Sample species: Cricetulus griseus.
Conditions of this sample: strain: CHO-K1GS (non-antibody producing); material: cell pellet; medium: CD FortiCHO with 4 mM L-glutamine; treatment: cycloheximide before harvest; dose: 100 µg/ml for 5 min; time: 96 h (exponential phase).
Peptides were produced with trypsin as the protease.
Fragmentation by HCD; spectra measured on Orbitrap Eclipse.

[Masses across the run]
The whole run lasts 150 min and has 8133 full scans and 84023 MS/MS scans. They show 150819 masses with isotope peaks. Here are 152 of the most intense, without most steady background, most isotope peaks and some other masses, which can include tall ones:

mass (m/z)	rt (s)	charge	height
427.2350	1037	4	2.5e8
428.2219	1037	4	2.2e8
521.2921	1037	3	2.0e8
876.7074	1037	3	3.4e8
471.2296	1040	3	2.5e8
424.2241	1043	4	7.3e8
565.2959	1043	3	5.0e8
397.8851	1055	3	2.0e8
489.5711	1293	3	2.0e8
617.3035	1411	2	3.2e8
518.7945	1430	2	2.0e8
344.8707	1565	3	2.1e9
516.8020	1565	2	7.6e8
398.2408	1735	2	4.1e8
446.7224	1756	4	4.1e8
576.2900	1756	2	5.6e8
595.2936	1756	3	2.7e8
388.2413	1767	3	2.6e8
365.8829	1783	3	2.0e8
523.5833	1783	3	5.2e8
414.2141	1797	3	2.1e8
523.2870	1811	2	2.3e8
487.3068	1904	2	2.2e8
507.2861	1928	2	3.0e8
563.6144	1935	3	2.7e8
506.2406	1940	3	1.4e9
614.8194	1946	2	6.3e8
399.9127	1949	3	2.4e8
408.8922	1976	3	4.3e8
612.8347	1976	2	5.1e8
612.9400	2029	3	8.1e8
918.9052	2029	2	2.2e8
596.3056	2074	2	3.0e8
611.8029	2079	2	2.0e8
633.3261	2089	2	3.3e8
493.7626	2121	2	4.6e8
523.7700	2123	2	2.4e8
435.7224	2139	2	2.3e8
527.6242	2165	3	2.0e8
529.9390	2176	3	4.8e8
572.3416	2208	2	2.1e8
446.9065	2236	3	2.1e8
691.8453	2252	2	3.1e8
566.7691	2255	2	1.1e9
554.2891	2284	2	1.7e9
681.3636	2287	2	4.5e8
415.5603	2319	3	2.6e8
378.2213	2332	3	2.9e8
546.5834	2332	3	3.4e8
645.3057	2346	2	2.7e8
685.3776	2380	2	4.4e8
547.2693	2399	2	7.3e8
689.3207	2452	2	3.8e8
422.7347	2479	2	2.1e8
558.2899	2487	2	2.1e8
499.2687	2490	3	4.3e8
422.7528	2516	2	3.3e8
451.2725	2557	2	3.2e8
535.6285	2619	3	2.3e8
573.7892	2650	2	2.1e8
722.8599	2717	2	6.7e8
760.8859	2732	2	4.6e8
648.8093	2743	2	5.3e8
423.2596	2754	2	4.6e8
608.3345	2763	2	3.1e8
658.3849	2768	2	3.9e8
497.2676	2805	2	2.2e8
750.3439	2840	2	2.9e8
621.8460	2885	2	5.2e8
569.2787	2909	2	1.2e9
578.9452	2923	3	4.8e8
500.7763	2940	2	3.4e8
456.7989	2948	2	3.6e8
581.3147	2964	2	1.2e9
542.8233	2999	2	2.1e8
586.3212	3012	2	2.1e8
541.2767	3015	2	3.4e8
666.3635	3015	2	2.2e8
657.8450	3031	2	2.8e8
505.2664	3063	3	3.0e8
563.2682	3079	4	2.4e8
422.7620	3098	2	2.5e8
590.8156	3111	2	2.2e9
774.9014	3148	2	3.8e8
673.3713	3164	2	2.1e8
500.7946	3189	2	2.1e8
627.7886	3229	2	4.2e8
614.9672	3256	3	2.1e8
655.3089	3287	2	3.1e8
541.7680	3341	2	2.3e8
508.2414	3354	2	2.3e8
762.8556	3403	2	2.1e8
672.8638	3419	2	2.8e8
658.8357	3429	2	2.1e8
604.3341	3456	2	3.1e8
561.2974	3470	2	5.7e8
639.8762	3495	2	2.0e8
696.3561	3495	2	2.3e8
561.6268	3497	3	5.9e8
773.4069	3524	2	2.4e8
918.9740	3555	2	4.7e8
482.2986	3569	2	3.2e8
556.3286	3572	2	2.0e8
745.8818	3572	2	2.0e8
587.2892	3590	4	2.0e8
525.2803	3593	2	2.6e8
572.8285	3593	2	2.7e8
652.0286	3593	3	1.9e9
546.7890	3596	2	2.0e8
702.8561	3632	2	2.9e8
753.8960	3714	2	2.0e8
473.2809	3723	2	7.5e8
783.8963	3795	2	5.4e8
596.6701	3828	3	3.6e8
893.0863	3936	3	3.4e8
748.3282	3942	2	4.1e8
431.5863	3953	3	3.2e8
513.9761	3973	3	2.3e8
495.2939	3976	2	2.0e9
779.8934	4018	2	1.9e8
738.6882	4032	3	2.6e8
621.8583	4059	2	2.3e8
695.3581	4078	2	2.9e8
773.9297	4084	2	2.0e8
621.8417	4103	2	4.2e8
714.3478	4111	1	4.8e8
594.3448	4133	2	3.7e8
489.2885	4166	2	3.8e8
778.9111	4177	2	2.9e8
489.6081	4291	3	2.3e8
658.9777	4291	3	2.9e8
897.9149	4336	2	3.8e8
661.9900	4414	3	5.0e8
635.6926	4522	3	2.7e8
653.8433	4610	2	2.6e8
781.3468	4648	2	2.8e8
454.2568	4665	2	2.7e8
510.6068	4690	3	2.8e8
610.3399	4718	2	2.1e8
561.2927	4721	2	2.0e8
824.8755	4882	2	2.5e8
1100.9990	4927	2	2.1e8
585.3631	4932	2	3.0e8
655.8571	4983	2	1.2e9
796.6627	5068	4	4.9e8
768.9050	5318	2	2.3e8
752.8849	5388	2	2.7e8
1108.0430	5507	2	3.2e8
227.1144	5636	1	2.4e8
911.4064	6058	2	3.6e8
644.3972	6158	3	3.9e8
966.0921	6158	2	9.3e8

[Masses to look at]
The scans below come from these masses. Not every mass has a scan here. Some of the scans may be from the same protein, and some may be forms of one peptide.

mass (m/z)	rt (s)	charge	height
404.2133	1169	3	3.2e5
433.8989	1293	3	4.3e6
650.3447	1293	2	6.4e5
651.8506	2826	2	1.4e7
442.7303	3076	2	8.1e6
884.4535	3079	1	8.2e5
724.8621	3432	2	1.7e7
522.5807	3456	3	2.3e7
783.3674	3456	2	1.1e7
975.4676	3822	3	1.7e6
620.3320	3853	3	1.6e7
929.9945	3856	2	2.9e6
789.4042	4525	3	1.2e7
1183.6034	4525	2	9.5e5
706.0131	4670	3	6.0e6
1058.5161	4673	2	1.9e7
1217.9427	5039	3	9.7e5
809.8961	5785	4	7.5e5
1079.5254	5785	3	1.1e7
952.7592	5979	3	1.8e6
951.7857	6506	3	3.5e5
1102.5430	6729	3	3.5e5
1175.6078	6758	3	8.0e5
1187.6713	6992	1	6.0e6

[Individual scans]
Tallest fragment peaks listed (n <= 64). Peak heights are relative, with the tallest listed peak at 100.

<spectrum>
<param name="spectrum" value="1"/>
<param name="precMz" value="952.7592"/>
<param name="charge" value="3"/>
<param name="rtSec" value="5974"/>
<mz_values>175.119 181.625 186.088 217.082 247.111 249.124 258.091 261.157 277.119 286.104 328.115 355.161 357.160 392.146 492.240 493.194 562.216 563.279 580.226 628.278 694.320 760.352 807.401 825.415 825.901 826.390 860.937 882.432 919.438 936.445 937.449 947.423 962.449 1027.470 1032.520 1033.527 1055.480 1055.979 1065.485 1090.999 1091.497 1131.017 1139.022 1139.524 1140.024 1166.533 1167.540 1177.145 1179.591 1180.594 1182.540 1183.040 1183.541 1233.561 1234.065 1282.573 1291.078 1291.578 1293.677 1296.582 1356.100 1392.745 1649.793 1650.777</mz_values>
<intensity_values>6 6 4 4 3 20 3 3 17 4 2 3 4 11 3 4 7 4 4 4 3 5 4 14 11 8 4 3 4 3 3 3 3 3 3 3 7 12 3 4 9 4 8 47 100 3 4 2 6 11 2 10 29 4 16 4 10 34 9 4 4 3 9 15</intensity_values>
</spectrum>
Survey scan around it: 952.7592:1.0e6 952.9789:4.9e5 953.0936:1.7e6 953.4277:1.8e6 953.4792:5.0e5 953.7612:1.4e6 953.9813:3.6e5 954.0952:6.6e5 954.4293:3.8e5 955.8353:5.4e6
Likeliest peptide: FEDTSPAGEC(cam)LPEKETEELMAWMR
Probability correct: 99%
Source protein: Heat shock protein 75 kDa, mitochondrial (Trap1, G3I027)
Peak annotations: 249.124 = a_2, 277.119 = b_2, 392.146 = b_3, 1139.022 = y_19++, 562.216 = b_5-H2O, 175.119 = y_1, 563.279 = y_4, 493.194 = b_4, 580.226 = b_5, 1167.540 = y_9 M+1, 807.401 = y_6, 492.240 = y_3, 694.320 = y_5, 1166.533 = y_9, 936.445 = y_7, 1065.485 = y_8, 1182.540 = y_20++
Likely interfering peptide: ANAPC(cam)VIFIDELDSVGGK (2+), giving 186.088 = b_2, 261.157 = y_3, 919.438 = y_9, 1032.520 = y_10, 1179.591 = y_11

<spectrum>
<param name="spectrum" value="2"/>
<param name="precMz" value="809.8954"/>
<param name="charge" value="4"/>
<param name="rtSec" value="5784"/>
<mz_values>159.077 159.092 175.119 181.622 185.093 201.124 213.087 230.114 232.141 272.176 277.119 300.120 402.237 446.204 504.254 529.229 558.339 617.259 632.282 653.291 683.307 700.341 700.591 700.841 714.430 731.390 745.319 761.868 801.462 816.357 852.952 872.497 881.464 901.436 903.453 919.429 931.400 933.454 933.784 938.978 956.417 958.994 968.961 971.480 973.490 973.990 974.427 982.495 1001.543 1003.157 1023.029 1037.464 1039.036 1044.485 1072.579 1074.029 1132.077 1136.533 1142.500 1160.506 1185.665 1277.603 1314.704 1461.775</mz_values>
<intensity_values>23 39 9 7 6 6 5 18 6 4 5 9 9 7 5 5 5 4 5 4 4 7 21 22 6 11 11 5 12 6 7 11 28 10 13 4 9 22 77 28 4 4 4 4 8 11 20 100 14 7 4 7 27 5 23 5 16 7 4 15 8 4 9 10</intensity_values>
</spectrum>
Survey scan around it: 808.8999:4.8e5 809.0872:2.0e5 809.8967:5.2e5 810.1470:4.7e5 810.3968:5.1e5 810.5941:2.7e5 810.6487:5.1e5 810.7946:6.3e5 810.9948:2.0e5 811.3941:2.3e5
Likeliest peptide: SAAPDSPGYQWLSDGSGVFEIAEASGVRPGTK
Probability correct: 99%
Source protein: Heat shock protein 75 kDa, mitochondrial (Trap1, G3I027)
Peak annotations: 982.495 = y_20++, 159.092 = immonium W, 938.978 = y_19++, 881.464 = y_18++, 1039.036 = y_21++, 1072.579 = y_11, 159.077 = b_2, 974.427 = b_10, 230.114 = b_3, 1132.077 = y_22++, 1160.506 = b_11, 1001.543 = y_10, 903.453 = y_26+++, 801.462 = y_8, 731.390 = y_14++, 872.497 = y_9, 973.990 = y_20-H2O++ M+1, 1461.775 = y_14, 300.120 = internal PDS, 1314.704 = y_13, 402.237 = y_4, 1185.665 = y_12, 973.490 = y_20-H2O++, 852.952 = y_17++, 1003.157 = y_29+++, 446.204 = internal PGYQ, 714.430 = y_7, 185.093 = internal SP, 201.124 = internal LS, 558.339 = y_5, 632.282 = internal PGYQW, 529.229 = b_6, 277.119 = internal FE, 213.087 = internal PD, 617.259 = internal PDSPGY, 956.417 = b_10-H2O, 1142.500 = b_11-H2O, 683.307 = b_8

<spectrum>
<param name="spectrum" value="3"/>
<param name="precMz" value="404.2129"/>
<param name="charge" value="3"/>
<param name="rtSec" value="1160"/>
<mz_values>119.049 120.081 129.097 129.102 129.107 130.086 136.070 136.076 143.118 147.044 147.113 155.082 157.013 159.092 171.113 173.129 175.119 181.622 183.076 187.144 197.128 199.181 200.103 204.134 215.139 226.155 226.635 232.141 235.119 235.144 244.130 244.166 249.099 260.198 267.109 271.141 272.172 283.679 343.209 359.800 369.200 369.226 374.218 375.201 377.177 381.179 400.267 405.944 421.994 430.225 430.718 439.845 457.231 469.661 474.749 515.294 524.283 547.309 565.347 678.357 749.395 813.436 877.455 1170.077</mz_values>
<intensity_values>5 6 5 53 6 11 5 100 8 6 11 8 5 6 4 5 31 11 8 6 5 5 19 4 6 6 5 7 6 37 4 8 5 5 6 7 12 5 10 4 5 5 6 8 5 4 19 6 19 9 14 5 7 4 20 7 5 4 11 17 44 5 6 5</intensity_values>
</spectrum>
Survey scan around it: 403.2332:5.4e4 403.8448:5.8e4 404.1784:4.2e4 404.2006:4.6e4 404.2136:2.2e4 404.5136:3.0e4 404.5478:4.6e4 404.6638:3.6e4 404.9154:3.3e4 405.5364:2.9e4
Likeliest peptide: YVAQAYDKPR
Probability correct: 99%
Source protein: Heat shock protein 75 kDa, mitochondrial (Trap1, G3I027)
Peak annotations: 136.076 = immonium Y, 749.395 = y_6, 235.144 = a_2, 175.119 = y_1, 474.749 = y_8++, 400.267 = y_3, 200.103 = internal AQ, 678.357 = y_5, 430.718 = y_7-NH3++, 272.172 = y_2, 430.225 = y_7-H2O++, 375.201 = y_6++, 143.118 = internal VA-CO, 515.294 = y_4, 271.141 = internal AQA, 226.155 = internal KP, 877.455 = y_7, 524.283 = y_9++, 244.130 = internal DK, 171.113 = internal VA

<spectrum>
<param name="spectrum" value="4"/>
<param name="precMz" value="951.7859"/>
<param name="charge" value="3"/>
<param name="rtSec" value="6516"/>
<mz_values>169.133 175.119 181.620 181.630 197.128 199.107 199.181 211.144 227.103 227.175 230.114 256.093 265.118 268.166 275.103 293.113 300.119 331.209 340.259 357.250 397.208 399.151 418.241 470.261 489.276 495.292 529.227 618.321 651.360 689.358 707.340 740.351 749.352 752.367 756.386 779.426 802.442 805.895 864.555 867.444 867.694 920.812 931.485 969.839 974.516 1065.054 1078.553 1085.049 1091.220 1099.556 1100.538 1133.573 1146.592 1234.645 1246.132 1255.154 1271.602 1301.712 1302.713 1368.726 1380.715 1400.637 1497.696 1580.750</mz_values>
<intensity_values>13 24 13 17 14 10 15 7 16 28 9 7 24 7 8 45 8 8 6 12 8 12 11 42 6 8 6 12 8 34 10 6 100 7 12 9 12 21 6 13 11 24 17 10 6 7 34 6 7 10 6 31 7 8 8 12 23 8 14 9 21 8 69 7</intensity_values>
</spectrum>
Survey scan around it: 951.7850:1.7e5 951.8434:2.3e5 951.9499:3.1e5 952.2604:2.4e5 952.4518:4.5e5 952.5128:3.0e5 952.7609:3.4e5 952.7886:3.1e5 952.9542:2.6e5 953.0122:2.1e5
Relative to scan 2, this peptide measures about 383.22 Da lighter. Shared peaks include scan 2's b_3 and b_6. Moved by the same mass: that scan's y_5 to 175.119 (y_1 here), y_7 to 331.209 (y_3 here), y_8 to 418.241 (y_4 here), y_9 to 489.276 (y_5 here), y_10 to 618.321 (y_6 here).
Likeliest peptide: SAAPDSPGYQWLSDGSGVFEIAEASGVR
Probability correct: 90%
Source protein: Heat shock protein 75 kDa, mitochondrial (Trap1, G3I027)
Peak annotations: 689.358 = y_7, 1078.553 = y_10, 175.119 = y_1, 931.485 = y_9, 618.321 = y_6, 802.442 = y_8, 418.241 = y_4, 230.114 = b_3, 331.209 = y_3, 1234.645 = y_12, 1580.750 = y_16, 489.276 = y_5, 529.227 = b_6

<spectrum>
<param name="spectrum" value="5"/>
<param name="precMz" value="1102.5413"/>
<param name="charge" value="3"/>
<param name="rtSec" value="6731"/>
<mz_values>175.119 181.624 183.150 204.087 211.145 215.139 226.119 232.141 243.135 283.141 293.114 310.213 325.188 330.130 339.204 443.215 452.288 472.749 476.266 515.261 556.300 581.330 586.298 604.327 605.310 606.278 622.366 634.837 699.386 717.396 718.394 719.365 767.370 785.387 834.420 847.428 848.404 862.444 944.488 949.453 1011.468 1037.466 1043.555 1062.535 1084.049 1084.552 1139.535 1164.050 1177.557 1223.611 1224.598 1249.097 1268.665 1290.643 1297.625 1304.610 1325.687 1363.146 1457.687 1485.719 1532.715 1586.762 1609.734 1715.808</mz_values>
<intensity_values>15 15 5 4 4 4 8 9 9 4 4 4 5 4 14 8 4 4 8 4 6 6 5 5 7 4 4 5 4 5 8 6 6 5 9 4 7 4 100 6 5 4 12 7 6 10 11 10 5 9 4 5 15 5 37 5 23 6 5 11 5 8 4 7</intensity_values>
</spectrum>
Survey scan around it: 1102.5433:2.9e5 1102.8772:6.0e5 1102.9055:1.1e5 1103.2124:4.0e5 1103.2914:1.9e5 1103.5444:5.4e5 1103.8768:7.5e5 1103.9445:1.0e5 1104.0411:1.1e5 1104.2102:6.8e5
Likeliest peptide: LEEALYEYQPLQIETC(cam)GPQVPELEMLGR
Probability correct: 99%
Source protein: CDK-activating kinase assembly factor MAT1 (Mnat1, A0A8C2M2X6)
Peak annotations: 944.488 = y_8, 1325.687 = y_12, 175.119 = y_1, 1268.665 = y_11, 339.204 = internal QPL, 1043.555 = y_9, 1485.719 = y_13, 1139.535 = b_9, 1084.552 = y_19++ M+1, 243.135 = b_2, 232.141 = y_2, 718.394 = y_6, 1586.762 = y_14, 443.215 = b_4, 226.119 = internal QP, 476.266 = y_4, 1715.808 = y_15, 848.404 = b_7, 605.310 = y_5, 1084.049 = y_19++, 556.300 = b_5, 581.330 = internal PLQIE, 719.365 = b_6, 183.150 = internal PL-CO, 634.837 = y_11++, 325.188 = internal PQV, 1011.468 = b_8, 215.139 = a_2, 330.130 = internal EEA, 452.288 = internal PLQI, 211.145 = internal PL, 472.749 = y_8++, 847.428 = y_7, 293.114 = internal YE, 283.141 = internal GPQ

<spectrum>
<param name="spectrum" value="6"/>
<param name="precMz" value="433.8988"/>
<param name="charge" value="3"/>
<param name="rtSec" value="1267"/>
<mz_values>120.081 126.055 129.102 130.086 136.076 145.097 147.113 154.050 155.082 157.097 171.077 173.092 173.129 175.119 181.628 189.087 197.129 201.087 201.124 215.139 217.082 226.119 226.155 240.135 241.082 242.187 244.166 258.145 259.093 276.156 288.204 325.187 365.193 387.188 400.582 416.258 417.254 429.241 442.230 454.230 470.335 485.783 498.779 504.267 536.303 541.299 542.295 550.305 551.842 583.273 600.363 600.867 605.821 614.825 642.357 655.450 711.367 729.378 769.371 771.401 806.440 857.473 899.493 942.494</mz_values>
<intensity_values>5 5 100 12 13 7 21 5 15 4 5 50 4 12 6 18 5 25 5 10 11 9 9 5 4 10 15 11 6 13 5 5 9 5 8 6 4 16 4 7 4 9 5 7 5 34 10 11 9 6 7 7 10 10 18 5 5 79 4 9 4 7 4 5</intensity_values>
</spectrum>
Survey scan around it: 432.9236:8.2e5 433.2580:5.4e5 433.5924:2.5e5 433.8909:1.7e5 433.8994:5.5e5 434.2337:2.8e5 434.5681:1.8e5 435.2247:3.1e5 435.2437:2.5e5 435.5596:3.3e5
Likeliest peptide: AEELKPQVEEK
Probability correct: 99%
Source protein: Ras GTPase-activating protein-binding protein 2 (H671_1g3433, A0A061IHV8)
Peak annotations: 129.102 = y_1-H2O, 729.378 = y_6, 173.092 = a_2, 541.299 = y_9-H2O++, 201.087 = b_2, 147.113 = y_1, 429.241 = y_7++, 276.156 = y_2, 130.086 = y_1-NH3, 258.145 = y_2-H2O, 550.305 = y_9++, 242.187 = internal LK, 605.821 = y_10-H2O++, 614.825 = y_10++, 226.119 = internal PQ, 226.155 = internal KP, 485.783 = y_8++, 365.193 = y_6++, 504.267 = y_4, 454.230 = internal PQVE, 857.473 = y_7, 259.093 = internal EE, 583.273 = internal PQVEE, 325.187 = internal PQV, 711.367 = y_6-H2O, 387.188 = y_3-H2O, 241.082 = internal EE-H2O

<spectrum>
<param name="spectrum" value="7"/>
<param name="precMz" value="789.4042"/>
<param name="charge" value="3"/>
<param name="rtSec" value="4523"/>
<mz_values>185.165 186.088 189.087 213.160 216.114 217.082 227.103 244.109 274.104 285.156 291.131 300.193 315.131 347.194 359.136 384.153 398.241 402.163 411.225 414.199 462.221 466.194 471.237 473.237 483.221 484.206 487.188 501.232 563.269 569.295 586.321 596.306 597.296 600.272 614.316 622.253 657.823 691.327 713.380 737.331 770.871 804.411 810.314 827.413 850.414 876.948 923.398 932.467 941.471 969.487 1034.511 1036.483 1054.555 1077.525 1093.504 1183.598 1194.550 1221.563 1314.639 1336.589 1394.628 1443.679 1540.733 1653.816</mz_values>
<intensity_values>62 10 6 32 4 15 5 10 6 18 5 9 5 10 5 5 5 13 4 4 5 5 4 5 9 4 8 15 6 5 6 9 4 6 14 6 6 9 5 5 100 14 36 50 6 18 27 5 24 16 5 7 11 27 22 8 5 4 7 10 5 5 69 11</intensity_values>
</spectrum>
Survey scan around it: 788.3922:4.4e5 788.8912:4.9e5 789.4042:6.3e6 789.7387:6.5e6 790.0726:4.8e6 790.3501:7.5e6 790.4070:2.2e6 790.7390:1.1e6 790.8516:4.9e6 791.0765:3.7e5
Likeliest peptide: LVSEGQVLPEMEIHLQTDAEK
Probability correct: 99%
Source protein: Heat shock protein 75 kDa, mitochondrial (Trap1, G3I027)
Peak annotations: 770.871 = y_13++, 1540.733 = y_13, 185.165 = a_2, 827.413 = y_14++, 213.160 = b_2, 1077.525 = y_19++, 941.471 = y_8, 876.948 = y_15++, 285.156 = internal GQV, 969.487 = y_17++, 217.082 = internal SE, 804.411 = y_7, 614.316 = b_6, 402.163 = internal SEGQ, 1653.816 = y_14, 1054.555 = y_9, 186.088 = internal GQ, 347.194 = y_3, 691.327 = y_6, 300.193 = b_3, 596.306 = b_6-H2O, 1183.598 = b_11, 487.188 = internal PEME, 1314.639 = y_11, 189.087 = internal SE-CO, 563.269 = y_5, 600.272 = internal PEMEI, 274.104 = internal SEG, 657.823 = y_11++, 586.321 = a_6, 932.467 = y_16-NH3++, 713.380 = b_7, 227.103 = internal PE, 1443.679 = y_12, 315.131 = internal EGQ, 398.241 = internal GQVL, 737.331 = internal PEMEIH, 462.221 = y_4, 411.225 = b_4-H2O, 414.199 = internal EGQV, 471.237 = y_8++
Likely interfering peptide: GWDQGLLGMC(cam)EGEK (2+), giving 244.109 = b_2, 359.136 = b_3, 622.253 = y_5, 810.314 = y_7, 923.398 = y_8, 1036.483 = y_9, 1093.504 = y_10, 1221.563 = y_11, 1336.589 = y_12

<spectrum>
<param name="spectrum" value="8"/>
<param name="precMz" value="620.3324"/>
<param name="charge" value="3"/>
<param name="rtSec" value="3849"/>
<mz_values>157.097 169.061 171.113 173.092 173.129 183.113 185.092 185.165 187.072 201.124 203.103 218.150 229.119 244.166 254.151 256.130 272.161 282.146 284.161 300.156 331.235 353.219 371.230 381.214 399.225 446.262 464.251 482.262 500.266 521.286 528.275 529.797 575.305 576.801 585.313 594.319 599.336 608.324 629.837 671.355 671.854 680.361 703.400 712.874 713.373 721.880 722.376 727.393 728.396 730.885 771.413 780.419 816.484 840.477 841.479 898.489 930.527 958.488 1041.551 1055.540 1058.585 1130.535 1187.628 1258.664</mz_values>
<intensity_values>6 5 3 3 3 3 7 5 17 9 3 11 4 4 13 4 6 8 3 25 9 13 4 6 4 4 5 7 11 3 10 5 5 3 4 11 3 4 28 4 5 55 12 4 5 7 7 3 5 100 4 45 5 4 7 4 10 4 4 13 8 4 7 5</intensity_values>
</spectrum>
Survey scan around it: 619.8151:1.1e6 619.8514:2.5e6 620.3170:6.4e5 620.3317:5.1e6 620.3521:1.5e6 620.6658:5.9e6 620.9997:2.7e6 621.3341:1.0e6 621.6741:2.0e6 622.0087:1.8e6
Likeliest peptide: EGIVTTAEQNIKEDIAK
Probability correct: 99%
Source protein: Heat shock protein 75 kDa, mitochondrial (Trap1, G3I027)
Peak annotations: 730.885 = y_13++, 680.361 = y_12++, 780.419 = y_14++, 629.837 = y_11++, 300.156 = b_3, 187.072 = b_2, 703.400 = y_6, 594.319 = y_10++, 218.150 = y_2, 930.527 = y_8, 331.235 = y_3, 201.124 = y_2-NH3, 282.146 = b_3-H2O, 1058.585 = y_9, 482.262 = b_5-H2O, 185.092 = internal TT-H2O, 1187.628 = y_10, 722.376 = y_13-NH3++, 721.880 = y_13-H2O++, 381.214 = b_4-H2O, 272.161 = a_3, 169.061 = b_2-H2O, 816.484 = y_7, 575.305 = y_5, 1258.664 = y_11, 529.797 = y_9++, 671.854 = y_12-NH3++, 585.313 = y_10-H2O++, 446.262 = y_4, 399.225 = b_4, 371.230 = a_4, 1041.551 = y_9-NH3, 771.413 = y_14-H2O++, 671.355 = y_12-H2O++, 229.119 = internal DI, 171.113 = internal GI, 203.103 = internal TT, 521.286 = y_9-NH3++, 173.092 = internal TA

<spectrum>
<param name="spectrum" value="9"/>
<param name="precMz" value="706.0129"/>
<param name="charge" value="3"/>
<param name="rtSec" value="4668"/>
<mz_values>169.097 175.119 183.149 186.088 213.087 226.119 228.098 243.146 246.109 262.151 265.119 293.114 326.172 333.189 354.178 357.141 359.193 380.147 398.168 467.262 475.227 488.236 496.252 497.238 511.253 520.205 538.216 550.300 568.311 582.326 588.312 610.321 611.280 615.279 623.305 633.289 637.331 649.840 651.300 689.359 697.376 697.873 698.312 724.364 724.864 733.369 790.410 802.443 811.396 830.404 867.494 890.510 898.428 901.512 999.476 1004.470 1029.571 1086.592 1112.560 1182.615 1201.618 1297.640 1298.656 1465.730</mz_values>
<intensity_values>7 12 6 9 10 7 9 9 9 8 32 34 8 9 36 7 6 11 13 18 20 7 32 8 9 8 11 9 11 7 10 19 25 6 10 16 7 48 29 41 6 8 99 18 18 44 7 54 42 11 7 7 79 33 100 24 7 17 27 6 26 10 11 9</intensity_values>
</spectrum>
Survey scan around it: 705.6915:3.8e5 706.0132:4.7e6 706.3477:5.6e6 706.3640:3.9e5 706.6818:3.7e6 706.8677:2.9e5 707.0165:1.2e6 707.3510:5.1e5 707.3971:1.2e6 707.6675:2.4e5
Likeliest peptide: YESSALPAGQLTSLSDYASR
Probability correct: 99%
Source protein: Heat shock protein 75 kDa, mitochondrial (Trap1, G3I027)
Peak annotations: 999.476 = y_9, 698.312 = y_6, 898.428 = y_8, 733.369 = y_14++, 811.396 = y_7, 354.178 = internal PAGQ, 293.114 = b_2, 265.119 = a_2, 496.252 = y_4, 651.300 = b_6, 1112.560 = y_10, 611.280 = y_5, 1004.470 = b_10, 724.864 = y_14-H2O++ M+1, 724.364 = y_14-H2O++, 467.262 = internal PAGQL, 633.289 = b_6-H2O, 175.119 = y_1, 538.216 = b_5, 380.147 = b_3, 568.311 = internal PAGQLT, 623.305 = a_6, 1297.640 = y_12, 228.098 = internal SSA-H2O, 246.109 = internal SSA, 186.088 = internal GQ, 333.189 = y_3, 1465.730 = y_14, 520.205 = b_5-H2O, 262.151 = y_2, 169.097 = internal PA, 226.119 = internal PAG, 359.193 = internal SSAL

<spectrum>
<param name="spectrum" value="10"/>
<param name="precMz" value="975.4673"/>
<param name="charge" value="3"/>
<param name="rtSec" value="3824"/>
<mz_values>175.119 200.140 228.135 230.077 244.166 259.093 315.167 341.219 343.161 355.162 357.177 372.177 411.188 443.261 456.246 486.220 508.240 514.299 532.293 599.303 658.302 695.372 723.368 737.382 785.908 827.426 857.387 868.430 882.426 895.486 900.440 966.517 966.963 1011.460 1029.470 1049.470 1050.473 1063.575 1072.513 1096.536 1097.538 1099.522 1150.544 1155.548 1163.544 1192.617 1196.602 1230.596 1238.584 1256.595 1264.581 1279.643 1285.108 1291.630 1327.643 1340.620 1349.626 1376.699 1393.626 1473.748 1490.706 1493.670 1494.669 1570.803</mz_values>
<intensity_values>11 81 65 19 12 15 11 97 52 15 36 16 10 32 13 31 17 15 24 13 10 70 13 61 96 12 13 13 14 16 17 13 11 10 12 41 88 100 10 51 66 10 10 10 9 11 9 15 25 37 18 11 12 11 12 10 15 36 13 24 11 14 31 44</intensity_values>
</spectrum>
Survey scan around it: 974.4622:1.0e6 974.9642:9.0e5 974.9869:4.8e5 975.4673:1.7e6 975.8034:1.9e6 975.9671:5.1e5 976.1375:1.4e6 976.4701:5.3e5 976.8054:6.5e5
Likeliest peptide: NLEELEEKSTT(ph)PPPSEPASLPQEPPK
Probability correct: 70%
Runners-up: NLEELEEKS(ph)TTPPPSEPASLPQEPPK 20%; NLEELEEKST(ph)TPPPSEPASLPQEPPK 5%
Too few site-determining ions to place the modification firmly.
Source protein: Ras GTPase-activating protein-binding protein 2 (H671_1g3433, A0A061IHV8)
Peak annotations (top candidate): 1063.575 = y_10, 341.219 = y_3, 785.908 = y_15++, 200.140 = a_2, 695.372 = y_6, 228.135 = b_2, 737.382 = y_14++, 1570.803 = y_15, 1256.595 = b_11-H3PO4, 1376.699 = y_13, 357.177 = b_3, 486.220 = b_4, 532.293 = y_10++, 1473.748 = y_14, 508.240 = internal PPPSE, 372.177 = internal LEE, 895.486 = y_8, 355.162 = internal PQE, 259.093 = internal EE, 882.426 = b_16-H3PO4++, 966.517 = y_9, 599.303 = b_5, 857.387 = b_7, 827.426 = y_16-H3PO4++, 244.166 = y_2, 1192.617 = y_11, 1279.643 = y_12, 1072.513 = b_9, 411.188 = internal PPSE, 1340.620 = y_24-NH3++, 1155.548 = b_10-H2O, 1163.544 = y_21++

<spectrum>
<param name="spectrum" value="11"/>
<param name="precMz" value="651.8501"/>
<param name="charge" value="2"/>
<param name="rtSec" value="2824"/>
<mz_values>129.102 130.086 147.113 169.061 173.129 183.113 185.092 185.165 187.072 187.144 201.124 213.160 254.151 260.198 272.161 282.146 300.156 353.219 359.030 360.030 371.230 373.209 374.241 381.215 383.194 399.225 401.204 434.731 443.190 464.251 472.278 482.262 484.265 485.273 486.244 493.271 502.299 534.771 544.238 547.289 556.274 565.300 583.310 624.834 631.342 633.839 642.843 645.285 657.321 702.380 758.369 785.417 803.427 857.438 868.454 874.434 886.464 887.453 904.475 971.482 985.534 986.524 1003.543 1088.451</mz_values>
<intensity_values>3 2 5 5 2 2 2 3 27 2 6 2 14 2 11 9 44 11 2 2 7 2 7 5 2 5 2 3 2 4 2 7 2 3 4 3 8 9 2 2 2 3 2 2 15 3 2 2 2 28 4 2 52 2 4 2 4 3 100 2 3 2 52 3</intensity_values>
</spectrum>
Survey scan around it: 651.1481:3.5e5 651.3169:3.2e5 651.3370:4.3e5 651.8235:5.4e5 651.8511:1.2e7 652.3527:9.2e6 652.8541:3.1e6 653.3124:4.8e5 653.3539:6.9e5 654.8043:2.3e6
Against scan 8, the neutral mass is about 556.29 Da lighter. Recurring here: that scan's b_2, b_3 and b_4. Shifted by that mass: scan 8's y_6 to 147.113 (y_1 here), y_7 to 260.198 (y_2 here), y_8 to 374.241 (y_3 here), y_9 to 502.299 (y_4 here), y_10 to 631.342 (y_5 here).
Likeliest peptide: EGIVTTAEQNIK
Probability correct: 99%
Source protein: Heat shock protein 75 kDa, mitochondrial (Trap1, G3I027)
Peak annotations: 904.475 = y_8, 803.427 = y_7, 1003.543 = y_9, 300.156 = b_3, 702.380 = y_6, 187.072 = b_2, 631.342 = y_5, 272.161 = a_3, 282.146 = b_3-H2O, 502.299 = y_4, 482.262 = b_5-H2O, 374.241 = y_3, 371.230 = a_4, 201.124 = internal VT, 399.225 = b_4, 381.215 = b_4-H2O, 169.061 = b_2-H2O, 147.113 = y_1, 886.464 = y_8-H2O, 185.165 = internal IV-CO, 485.273 = y_4-NH3, 493.271 = y_9-H2O++, 129.102 = y_1-H2O, 887.453 = y_8-NH3, 985.534 = y_9-H2O, 173.129 = internal VT-CO, 130.086 = y_1-NH3, 213.160 = internal IV, 183.113 = internal VT-H2O, 642.843 = precursor-H2O++, 785.417 = y_7-H2O, 583.310 = b_6-H2O, 260.198 = y_2, 986.524 = y_9-NH3, 373.209 = internal VTTA, 443.190 = internal AEQN

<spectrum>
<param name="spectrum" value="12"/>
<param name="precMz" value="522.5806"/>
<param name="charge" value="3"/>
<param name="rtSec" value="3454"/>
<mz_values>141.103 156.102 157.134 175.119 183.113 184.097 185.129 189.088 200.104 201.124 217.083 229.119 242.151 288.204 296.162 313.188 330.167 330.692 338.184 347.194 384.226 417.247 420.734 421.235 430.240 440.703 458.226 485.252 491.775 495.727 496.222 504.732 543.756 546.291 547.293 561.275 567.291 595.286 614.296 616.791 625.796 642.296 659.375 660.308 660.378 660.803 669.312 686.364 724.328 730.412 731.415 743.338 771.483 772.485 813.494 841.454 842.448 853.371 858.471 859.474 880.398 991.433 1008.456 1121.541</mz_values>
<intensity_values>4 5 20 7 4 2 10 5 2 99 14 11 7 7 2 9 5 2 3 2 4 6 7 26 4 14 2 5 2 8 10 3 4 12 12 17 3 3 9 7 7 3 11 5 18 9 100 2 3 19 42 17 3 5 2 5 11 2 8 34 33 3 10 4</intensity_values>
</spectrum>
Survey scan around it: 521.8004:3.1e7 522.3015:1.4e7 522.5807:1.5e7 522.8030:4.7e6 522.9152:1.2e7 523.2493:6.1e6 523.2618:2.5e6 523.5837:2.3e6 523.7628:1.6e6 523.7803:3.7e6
Likeliest peptide: DISELQHEEFYR
Probability correct: 99%
Source protein: Heat shock protein 75 kDa, mitochondrial (Trap1, G3I027)
Peak annotations: 669.312 = y_10++, 201.124 = a_2, 880.398 = y_6, 743.338 = y_5, 561.275 = y_8++, 217.083 = internal SE, 440.703 = y_6++, 229.119 = b_2, 496.222 = y_7-NH3++, 1008.456 = y_7, 660.803 = y_10-NH3++, 614.296 = y_4, 495.727 = y_7-H2O++, 175.119 = y_1, 625.796 = y_9++, 616.791 = y_9-H2O++, 242.151 = internal LQ, 330.167 = internal ISE, 660.308 = y_10-H2O++, 485.252 = y_3, 189.088 = internal SE-CO, 1121.541 = y_8, 991.433 = y_7-NH3, 504.732 = y_7++, 338.184 = y_2, 458.226 = internal SELQ
Likely interfering peptide: ALQALEELR (2+), giving 185.129 = b_2, 288.204 = y_2, 313.188 = b_3, 384.226 = b_4, 417.247 = y_3, 546.291 = y_4, 659.375 = y_5, 730.412 = y_6, 858.471 = y_7

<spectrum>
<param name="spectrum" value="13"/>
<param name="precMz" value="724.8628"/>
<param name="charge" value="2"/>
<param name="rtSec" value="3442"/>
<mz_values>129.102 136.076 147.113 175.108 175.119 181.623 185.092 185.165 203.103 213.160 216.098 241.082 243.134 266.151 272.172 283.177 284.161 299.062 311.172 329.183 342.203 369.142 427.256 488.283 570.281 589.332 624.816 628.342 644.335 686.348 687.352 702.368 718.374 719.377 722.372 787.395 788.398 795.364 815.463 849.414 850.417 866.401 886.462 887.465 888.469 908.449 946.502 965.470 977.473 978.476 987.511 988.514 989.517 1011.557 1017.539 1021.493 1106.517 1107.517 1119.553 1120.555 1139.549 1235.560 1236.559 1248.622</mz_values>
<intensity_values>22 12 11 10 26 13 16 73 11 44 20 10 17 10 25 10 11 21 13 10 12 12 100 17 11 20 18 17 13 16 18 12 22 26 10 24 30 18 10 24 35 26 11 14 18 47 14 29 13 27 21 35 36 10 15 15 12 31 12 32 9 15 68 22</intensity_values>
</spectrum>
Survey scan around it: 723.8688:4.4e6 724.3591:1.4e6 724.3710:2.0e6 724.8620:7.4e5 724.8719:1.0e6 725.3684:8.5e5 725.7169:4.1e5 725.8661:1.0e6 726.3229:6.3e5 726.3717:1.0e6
Likeliest peptide: no confident match
Part of the spectrum fits: VIEEQMETALER (2+), giving 175.119 = y_1, 213.160 = b_2, 342.203 = b_3, 488.283 = y_4, 589.332 = y_5, 718.374 = y_6, 849.414 = y_7, 977.473 = y_8, 1106.517 = y_9, 1235.560 = y_10

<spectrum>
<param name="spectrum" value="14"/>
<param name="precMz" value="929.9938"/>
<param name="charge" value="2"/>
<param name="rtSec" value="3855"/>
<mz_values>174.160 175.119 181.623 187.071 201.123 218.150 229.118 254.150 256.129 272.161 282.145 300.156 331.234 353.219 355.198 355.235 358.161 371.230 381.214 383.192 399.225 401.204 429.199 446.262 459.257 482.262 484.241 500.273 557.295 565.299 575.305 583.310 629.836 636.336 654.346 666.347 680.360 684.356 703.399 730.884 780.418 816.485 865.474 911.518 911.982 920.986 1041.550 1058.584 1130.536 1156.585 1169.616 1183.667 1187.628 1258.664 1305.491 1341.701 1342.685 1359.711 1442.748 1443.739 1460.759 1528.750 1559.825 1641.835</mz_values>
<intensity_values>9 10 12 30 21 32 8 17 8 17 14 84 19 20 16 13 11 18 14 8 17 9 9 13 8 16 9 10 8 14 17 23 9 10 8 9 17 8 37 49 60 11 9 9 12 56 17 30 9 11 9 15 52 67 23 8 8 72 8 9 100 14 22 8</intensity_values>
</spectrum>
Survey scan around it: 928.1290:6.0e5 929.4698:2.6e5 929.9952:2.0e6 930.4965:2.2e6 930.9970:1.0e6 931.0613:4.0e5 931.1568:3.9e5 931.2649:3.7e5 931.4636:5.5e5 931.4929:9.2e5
The same neutral mass as scan 8, in a different charge state and at about the same time. Recurring here: scan 8's y_7, y_9, y_10, y_11, y_11++, y_12++, y_13++ and y_14++.
Likeliest peptide: EGIVTTAEQNIKEDIAK
Probability correct: 99%
Source protein: Heat shock protein 75 kDa, mitochondrial (Trap1, G3I027)
Peak annotations: 1460.759 = y_13, 300.156 = b_3, 1359.711 = y_12, 1258.664 = y_11, 780.418 = y_14++, 920.986 = precursor-H2O++, 1187.628 = y_10, 730.884 = y_13++, 703.399 = y_6, 218.150 = y_2, 187.071 = b_2, 1058.584 = y_9, 583.310 = b_6-H2O, 1559.825 = y_14, 201.123 = y_2-NH3, 331.234 = y_3, 371.230 = a_4, 1041.550 = y_9-NH3, 399.225 = b_4, 575.305 = y_5, 680.360 = y_12++, 272.161 = a_3, 482.262 = b_5-H2O, 282.145 = b_3-H2O, 1528.750 = b_14, 381.214 = b_4-H2O, 446.262 = y_4, 358.161 = internal EDI, 1156.585 = b_11, 816.485 = y_7, 500.273 = b_5, 865.474 = y_16++, 1443.739 = y_13-NH3, 429.199 = internal EDIA, 629.836 = y_11++, 1169.616 = y_10-H2O, 1342.685 = y_12-NH3, 1641.835 = b_15, 654.346 = b_7-H2O, 1442.748 = y_13-H2O, 557.295 = y_5-H2O, 229.118 = internal DI, 1341.701 = y_12-H2O

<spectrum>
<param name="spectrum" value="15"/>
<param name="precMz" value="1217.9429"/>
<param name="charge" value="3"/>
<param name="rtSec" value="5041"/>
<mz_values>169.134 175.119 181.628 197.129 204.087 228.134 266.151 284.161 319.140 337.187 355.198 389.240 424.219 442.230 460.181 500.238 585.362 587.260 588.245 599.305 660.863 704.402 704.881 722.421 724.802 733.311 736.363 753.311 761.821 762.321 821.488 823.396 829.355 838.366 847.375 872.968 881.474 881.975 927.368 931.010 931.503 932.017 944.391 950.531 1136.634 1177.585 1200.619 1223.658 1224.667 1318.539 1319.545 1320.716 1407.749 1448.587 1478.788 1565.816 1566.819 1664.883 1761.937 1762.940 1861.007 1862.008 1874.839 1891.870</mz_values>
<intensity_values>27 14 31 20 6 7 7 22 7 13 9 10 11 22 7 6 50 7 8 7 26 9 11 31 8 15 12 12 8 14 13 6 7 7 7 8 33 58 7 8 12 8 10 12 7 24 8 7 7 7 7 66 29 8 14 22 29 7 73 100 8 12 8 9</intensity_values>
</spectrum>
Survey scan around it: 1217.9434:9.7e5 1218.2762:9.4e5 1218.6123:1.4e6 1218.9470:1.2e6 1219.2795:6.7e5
Likeliest peptide: GTGFNQNNGAGGENFGLGVVPVSASPSSVEVHPVLEK
Probability correct: 90%
Source protein: YTH domain-containing family protein (Ythdf3, A0A8C2MVC1)
Peak annotations: 1762.940 = y_17 M+1, 1761.937 = y_17, 1320.716 = y_12, 881.975 = y_17++ M+1, 585.362 = y_5, 881.474 = y_17++, 722.421 = y_6, 1407.749 = y_13, 1566.819 = y_15 M+1, 169.134 = internal VP-CO, 660.863 = y_12++, 1565.816 = y_15, 442.230 = internal PVSAS, 284.161 = internal PVS, 197.129 = internal VP, 1478.788 = y_14, 821.488 = y_7, 950.531 = y_8, 1862.008 = y_18 M+1, 944.391 = b_10-NH3, 389.240 = y_3, 704.402 = y_6-H2O, 355.198 = internal PVSA, 1861.007 = y_18, 931.010 = y_18++, 872.968 = y_17-NH3++, 1448.587 = b_15-NH3, 588.245 = b_6-NH3, 1664.883 = y_16, 1224.667 = y_24++, 266.151 = internal PVS-H2O, 1319.545 = b_14 M+1, 587.260 = b_6-H2O, 599.305 = internal PSSVEV, 460.181 = b_5-NH3, 1223.658 = y_11, 319.140 = internal GFN, 228.134 = internal GLG, 1318.539 = b_14, 1136.634 = y_10, 500.238 = internal PSSVE

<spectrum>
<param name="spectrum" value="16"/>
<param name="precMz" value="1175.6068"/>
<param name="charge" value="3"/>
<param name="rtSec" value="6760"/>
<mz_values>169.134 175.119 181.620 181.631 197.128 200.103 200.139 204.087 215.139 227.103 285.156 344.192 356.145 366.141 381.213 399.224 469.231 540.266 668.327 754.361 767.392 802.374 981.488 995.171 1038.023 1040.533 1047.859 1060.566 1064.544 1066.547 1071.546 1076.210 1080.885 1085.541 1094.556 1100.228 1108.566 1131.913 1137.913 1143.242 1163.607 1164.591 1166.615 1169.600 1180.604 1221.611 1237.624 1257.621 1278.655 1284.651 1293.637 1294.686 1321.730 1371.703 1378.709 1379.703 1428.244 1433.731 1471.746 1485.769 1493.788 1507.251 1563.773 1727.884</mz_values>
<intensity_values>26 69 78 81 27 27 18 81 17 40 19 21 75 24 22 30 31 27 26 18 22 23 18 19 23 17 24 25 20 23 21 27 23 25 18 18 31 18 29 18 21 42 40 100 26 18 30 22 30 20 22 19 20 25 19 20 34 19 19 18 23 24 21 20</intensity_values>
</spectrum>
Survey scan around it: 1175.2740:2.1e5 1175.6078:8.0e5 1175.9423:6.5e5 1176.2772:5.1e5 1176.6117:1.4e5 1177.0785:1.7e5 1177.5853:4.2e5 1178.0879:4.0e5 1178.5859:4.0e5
Likeliest peptide: EPELAQLLVDQIYENAMIAAGLVDDPRPMVGR as its M+1 isotope
Probability correct: 25%
Source protein: Heat shock protein 75 kDa, mitochondrial (Trap1, G3I027), if the peptide is right
Peak annotations: 1169.600 = precursor-NH3+++, 356.145 = b_3, 175.119 = y_1, 227.103 = b_2, 469.231 = b_4, 540.266 = b_5, 200.103 = internal AAG, 668.327 = b_6, 1257.621 = y_23-NH3++

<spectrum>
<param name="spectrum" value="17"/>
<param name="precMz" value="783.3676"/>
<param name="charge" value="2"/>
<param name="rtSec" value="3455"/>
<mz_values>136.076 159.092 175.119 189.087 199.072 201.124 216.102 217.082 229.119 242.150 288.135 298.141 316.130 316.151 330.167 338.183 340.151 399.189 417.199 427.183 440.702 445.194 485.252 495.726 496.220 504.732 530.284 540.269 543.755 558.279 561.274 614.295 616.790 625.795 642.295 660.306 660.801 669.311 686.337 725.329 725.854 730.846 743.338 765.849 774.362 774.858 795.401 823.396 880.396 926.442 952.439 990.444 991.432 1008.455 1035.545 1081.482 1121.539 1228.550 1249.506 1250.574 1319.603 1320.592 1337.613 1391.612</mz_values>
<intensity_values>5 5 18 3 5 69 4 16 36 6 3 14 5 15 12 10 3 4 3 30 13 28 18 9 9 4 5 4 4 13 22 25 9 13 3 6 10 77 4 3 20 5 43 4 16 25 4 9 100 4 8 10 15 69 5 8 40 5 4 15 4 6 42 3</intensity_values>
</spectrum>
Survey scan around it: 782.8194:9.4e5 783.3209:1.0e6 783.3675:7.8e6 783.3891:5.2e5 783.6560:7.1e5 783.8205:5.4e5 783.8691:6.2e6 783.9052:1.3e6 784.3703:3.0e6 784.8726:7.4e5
The same neutral mass as scan 12, in a different charge state and at about the same time. Recurring here: scan 12's y_6, y_6++, y_7, y_7++, y_8, y_8++, y_9++ and y_10++.
Likeliest peptide: DISELQHEEFYR
Probability correct: 99%
Source protein: Heat shock protein 75 kDa, mitochondrial (Trap1, G3I027)
Peak annotations: 880.396 = y_6, 669.311 = y_10++, 1008.455 = y_7, 201.124 = a_2, 743.338 = y_5, 1337.613 = y_10, 1121.539 = y_8, 229.119 = b_2, 427.183 = b_4-H2O, 445.194 = b_4, 614.295 = y_4, 774.858 = precursor-NH3++, 561.274 = y_8++, 725.854 = y_11++, 485.252 = y_3, 175.119 = y_1, 217.082 = internal SE, 774.362 = precursor-H2O++, 991.432 = y_7-NH3, 316.151 = b_3, 1250.574 = y_9, 298.141 = b_3-H2O, 625.795 = y_9++, 440.702 = y_6++, 558.279 = b_5, 330.167 = internal ISE, 660.801 = y_10-NH3++, 338.183 = y_2, 990.444 = y_7-H2O, 496.220 = y_7-NH3++, 616.790 = y_9-H2O++, 823.396 = b_7, 495.726 = y_7-H2O++, 952.439 = b_8, 1081.482 = b_9, 242.150 = internal LQ, 660.306 = y_10-H2O++, 1320.592 = y_10-NH3, 530.284 = a_5, 136.076 = immonium Y, 199.072 = internal SE-H2O, 1228.550 = b_10, 504.732 = y_7++, 540.269 = b_5-H2O, 686.337 = b_6, 1319.603 = y_10-H2O, 795.401 = a_7, 417.199 = a_4, 1391.612 = b_11, 725.329 = y_5-H2O, 189.087 = internal SE-CO

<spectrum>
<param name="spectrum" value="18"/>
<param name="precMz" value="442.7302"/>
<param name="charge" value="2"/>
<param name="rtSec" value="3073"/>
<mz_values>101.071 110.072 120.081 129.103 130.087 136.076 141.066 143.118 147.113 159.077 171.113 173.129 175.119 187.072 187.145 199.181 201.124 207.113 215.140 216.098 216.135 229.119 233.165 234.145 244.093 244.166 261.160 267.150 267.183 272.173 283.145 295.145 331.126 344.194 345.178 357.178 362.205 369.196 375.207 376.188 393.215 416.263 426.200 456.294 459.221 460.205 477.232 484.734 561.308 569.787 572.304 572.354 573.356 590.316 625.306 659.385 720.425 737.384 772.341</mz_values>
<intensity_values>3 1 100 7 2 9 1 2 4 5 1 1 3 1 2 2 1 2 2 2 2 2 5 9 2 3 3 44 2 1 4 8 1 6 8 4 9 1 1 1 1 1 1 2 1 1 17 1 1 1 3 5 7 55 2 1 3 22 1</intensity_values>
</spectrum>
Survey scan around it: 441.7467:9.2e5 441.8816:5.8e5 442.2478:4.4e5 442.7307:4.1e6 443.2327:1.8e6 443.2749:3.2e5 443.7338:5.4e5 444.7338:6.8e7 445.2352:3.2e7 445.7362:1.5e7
Likeliest peptide: FFLDQSK
Probability correct: 99%
Source protein: Heat shock protein 75 kDa, mitochondrial (Trap1, G3I027)
Peak annotations: 120.081 = immonium F, 590.316 = y_5, 267.150 = a_2, 737.384 = y_6, 477.232 = y_4, 362.205 = y_3, 234.145 = y_2, 295.145 = b_2, 345.178 = y_3-NH3, 129.103 = y_1-H2O, 344.194 = y_3-H2O, 233.165 = internal FL-CO, 147.113 = y_1, 357.178 = internal LDQ, 101.071 = immonium Q, 572.304 = y_5-H2O, 261.160 = internal FL, 244.093 = internal DQ, 130.087 = y_1-NH3, 216.098 = internal QS, 229.119 = internal LD, 216.135 = y_2-H2O, 201.124 = internal LD-CO, 331.126 = internal DQS, 460.205 = y_4-NH3, 376.188 = internal FLD, 459.221 = y_4-H2O, 369.196 = y_6++

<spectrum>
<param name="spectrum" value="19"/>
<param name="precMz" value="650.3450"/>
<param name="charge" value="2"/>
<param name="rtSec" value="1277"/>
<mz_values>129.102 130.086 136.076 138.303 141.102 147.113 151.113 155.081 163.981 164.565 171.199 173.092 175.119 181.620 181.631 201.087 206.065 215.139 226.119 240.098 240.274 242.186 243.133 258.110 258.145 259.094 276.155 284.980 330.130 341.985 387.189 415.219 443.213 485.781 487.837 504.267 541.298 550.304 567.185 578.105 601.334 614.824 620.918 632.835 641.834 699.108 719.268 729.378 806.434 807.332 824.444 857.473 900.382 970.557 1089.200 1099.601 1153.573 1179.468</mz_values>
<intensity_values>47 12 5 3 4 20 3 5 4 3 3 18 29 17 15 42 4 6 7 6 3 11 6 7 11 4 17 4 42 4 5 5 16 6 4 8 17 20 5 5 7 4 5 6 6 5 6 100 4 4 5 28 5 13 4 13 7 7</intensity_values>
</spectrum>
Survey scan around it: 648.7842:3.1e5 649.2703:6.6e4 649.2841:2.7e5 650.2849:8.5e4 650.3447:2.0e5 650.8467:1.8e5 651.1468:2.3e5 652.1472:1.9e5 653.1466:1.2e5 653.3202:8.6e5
The same neutral mass as scan 6, in a different charge state and at about the same time. The peaks in common include that scan's y_1, y_2, y_4, y_6, y_7, y_8++, y_9++ and y_10++.
Likeliest peptide: AEELKPQVEEK
Probability correct: 99%
Source protein: Ras GTPase-activating protein-binding protein 2 (H671_1g3433, A0A061IHV8)
Peak annotations: 729.378 = y_6, 129.102 = y_1-H2O, 201.087 = b_2, 330.130 = b_3, 857.473 = y_7, 550.304 = y_9++, 147.113 = y_1, 173.092 = a_2, 276.155 = y_2, 541.298 = y_9-H2O++, 443.213 = b_4, 970.557 = y_8, 1099.601 = y_9, 130.086 = y_1-NH3, 242.186 = internal LK, 258.145 = y_2-H2O, 504.267 = y_4, 226.119 = internal PQ, 1153.573 = b_10, 243.133 = internal EL, 215.139 = internal EL-CO, 641.834 = precursor-NH3++, 485.781 = y_8++, 387.189 = y_3-H2O, 415.219 = a_4, 614.824 = y_10++, 259.094 = internal EE

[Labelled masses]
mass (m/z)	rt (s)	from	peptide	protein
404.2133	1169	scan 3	YVAQAYDKPR	Trap1
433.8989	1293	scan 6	AEELKPQVEEK	Ras GTPase-activating protein-binding protein 2 (A0A061IHV8)
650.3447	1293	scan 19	AEELKPQVEEK	Ras GTPase-activating protein-binding protein 2 (A0A061IHV8)
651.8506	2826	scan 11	EGIVTTAEQNIK	Trap1
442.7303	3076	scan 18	FFLDQSK	Trap1
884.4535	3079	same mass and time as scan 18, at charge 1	FFLDQSK	Trap1
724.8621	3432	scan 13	unlabelled	-
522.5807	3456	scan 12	DISELQHEEFYR	Trap1
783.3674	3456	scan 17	DISELQHEEFYR	Trap1
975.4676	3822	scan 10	NLEELEEKSTT(ph)PPPSEPASLPQEPPK (site uncertain)	Ras GTPase-activating protein-binding protein 2 (A0A061IHV8)
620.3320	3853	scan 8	EGIVTTAEQNIKEDIAK	Trap1
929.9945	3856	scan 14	EGIVTTAEQNIKEDIAK	Trap1
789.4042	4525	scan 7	LVSEGQVLPEMEIHLQTDAEK	Trap1
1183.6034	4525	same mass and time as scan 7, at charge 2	LVSEGQVLPEMEIHLQTDAEK	Trap1
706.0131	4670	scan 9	YESSALPAGQLTSLSDYASR	Trap1
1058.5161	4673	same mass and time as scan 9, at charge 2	YESSALPAGQLTSLSDYASR	Trap1
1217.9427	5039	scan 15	GTGFNQNNGAGGENFGLGVVPVSASPSSVEVHPVLEK	Ythdf3
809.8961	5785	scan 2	SAAPDSPGYQWLSDGSGVFEIAEASGVRPGTK	Trap1
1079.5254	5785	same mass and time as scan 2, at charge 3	SAAPDSPGYQWLSDGSGVFEIAEASGVRPGTK	Trap1
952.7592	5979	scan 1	FEDTSPAGEC(cam)LPEKETEELMAWMR	Trap1
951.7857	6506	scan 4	SAAPDSPGYQWLSDGSGVFEIAEASGVR	Trap1
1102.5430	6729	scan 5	LEEALYEYQPLQIETC(cam)GPQVPELEMLGR	Mnat1
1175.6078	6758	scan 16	EPELAQLLVDQIYENAMIAAGLVDDPRPMVGR as its M+1 isotope (only a guess)	Trap1, if the peptide is right
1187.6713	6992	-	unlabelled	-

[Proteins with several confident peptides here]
- Scans 1, 2, 3, 4, 7, 8, 9, 11, 12, 14, 17 and 18: 10 peptides of Heat shock protein 75 kDa, mitochondrial (Trap1, G3I027). These scans cover residues 133-153, 223-254, 307-328, 427-433, 452-468, 472-491 and 566-589 of its 706 residues. Scan 16 may belong here too.
- Scans 6, 10 and 19: 2 peptides of Ras GTPase-activating protein-binding protein 2 (H671_1g3433, A0A061IHV8). These scans cover residues 361-397 of its 637 residues.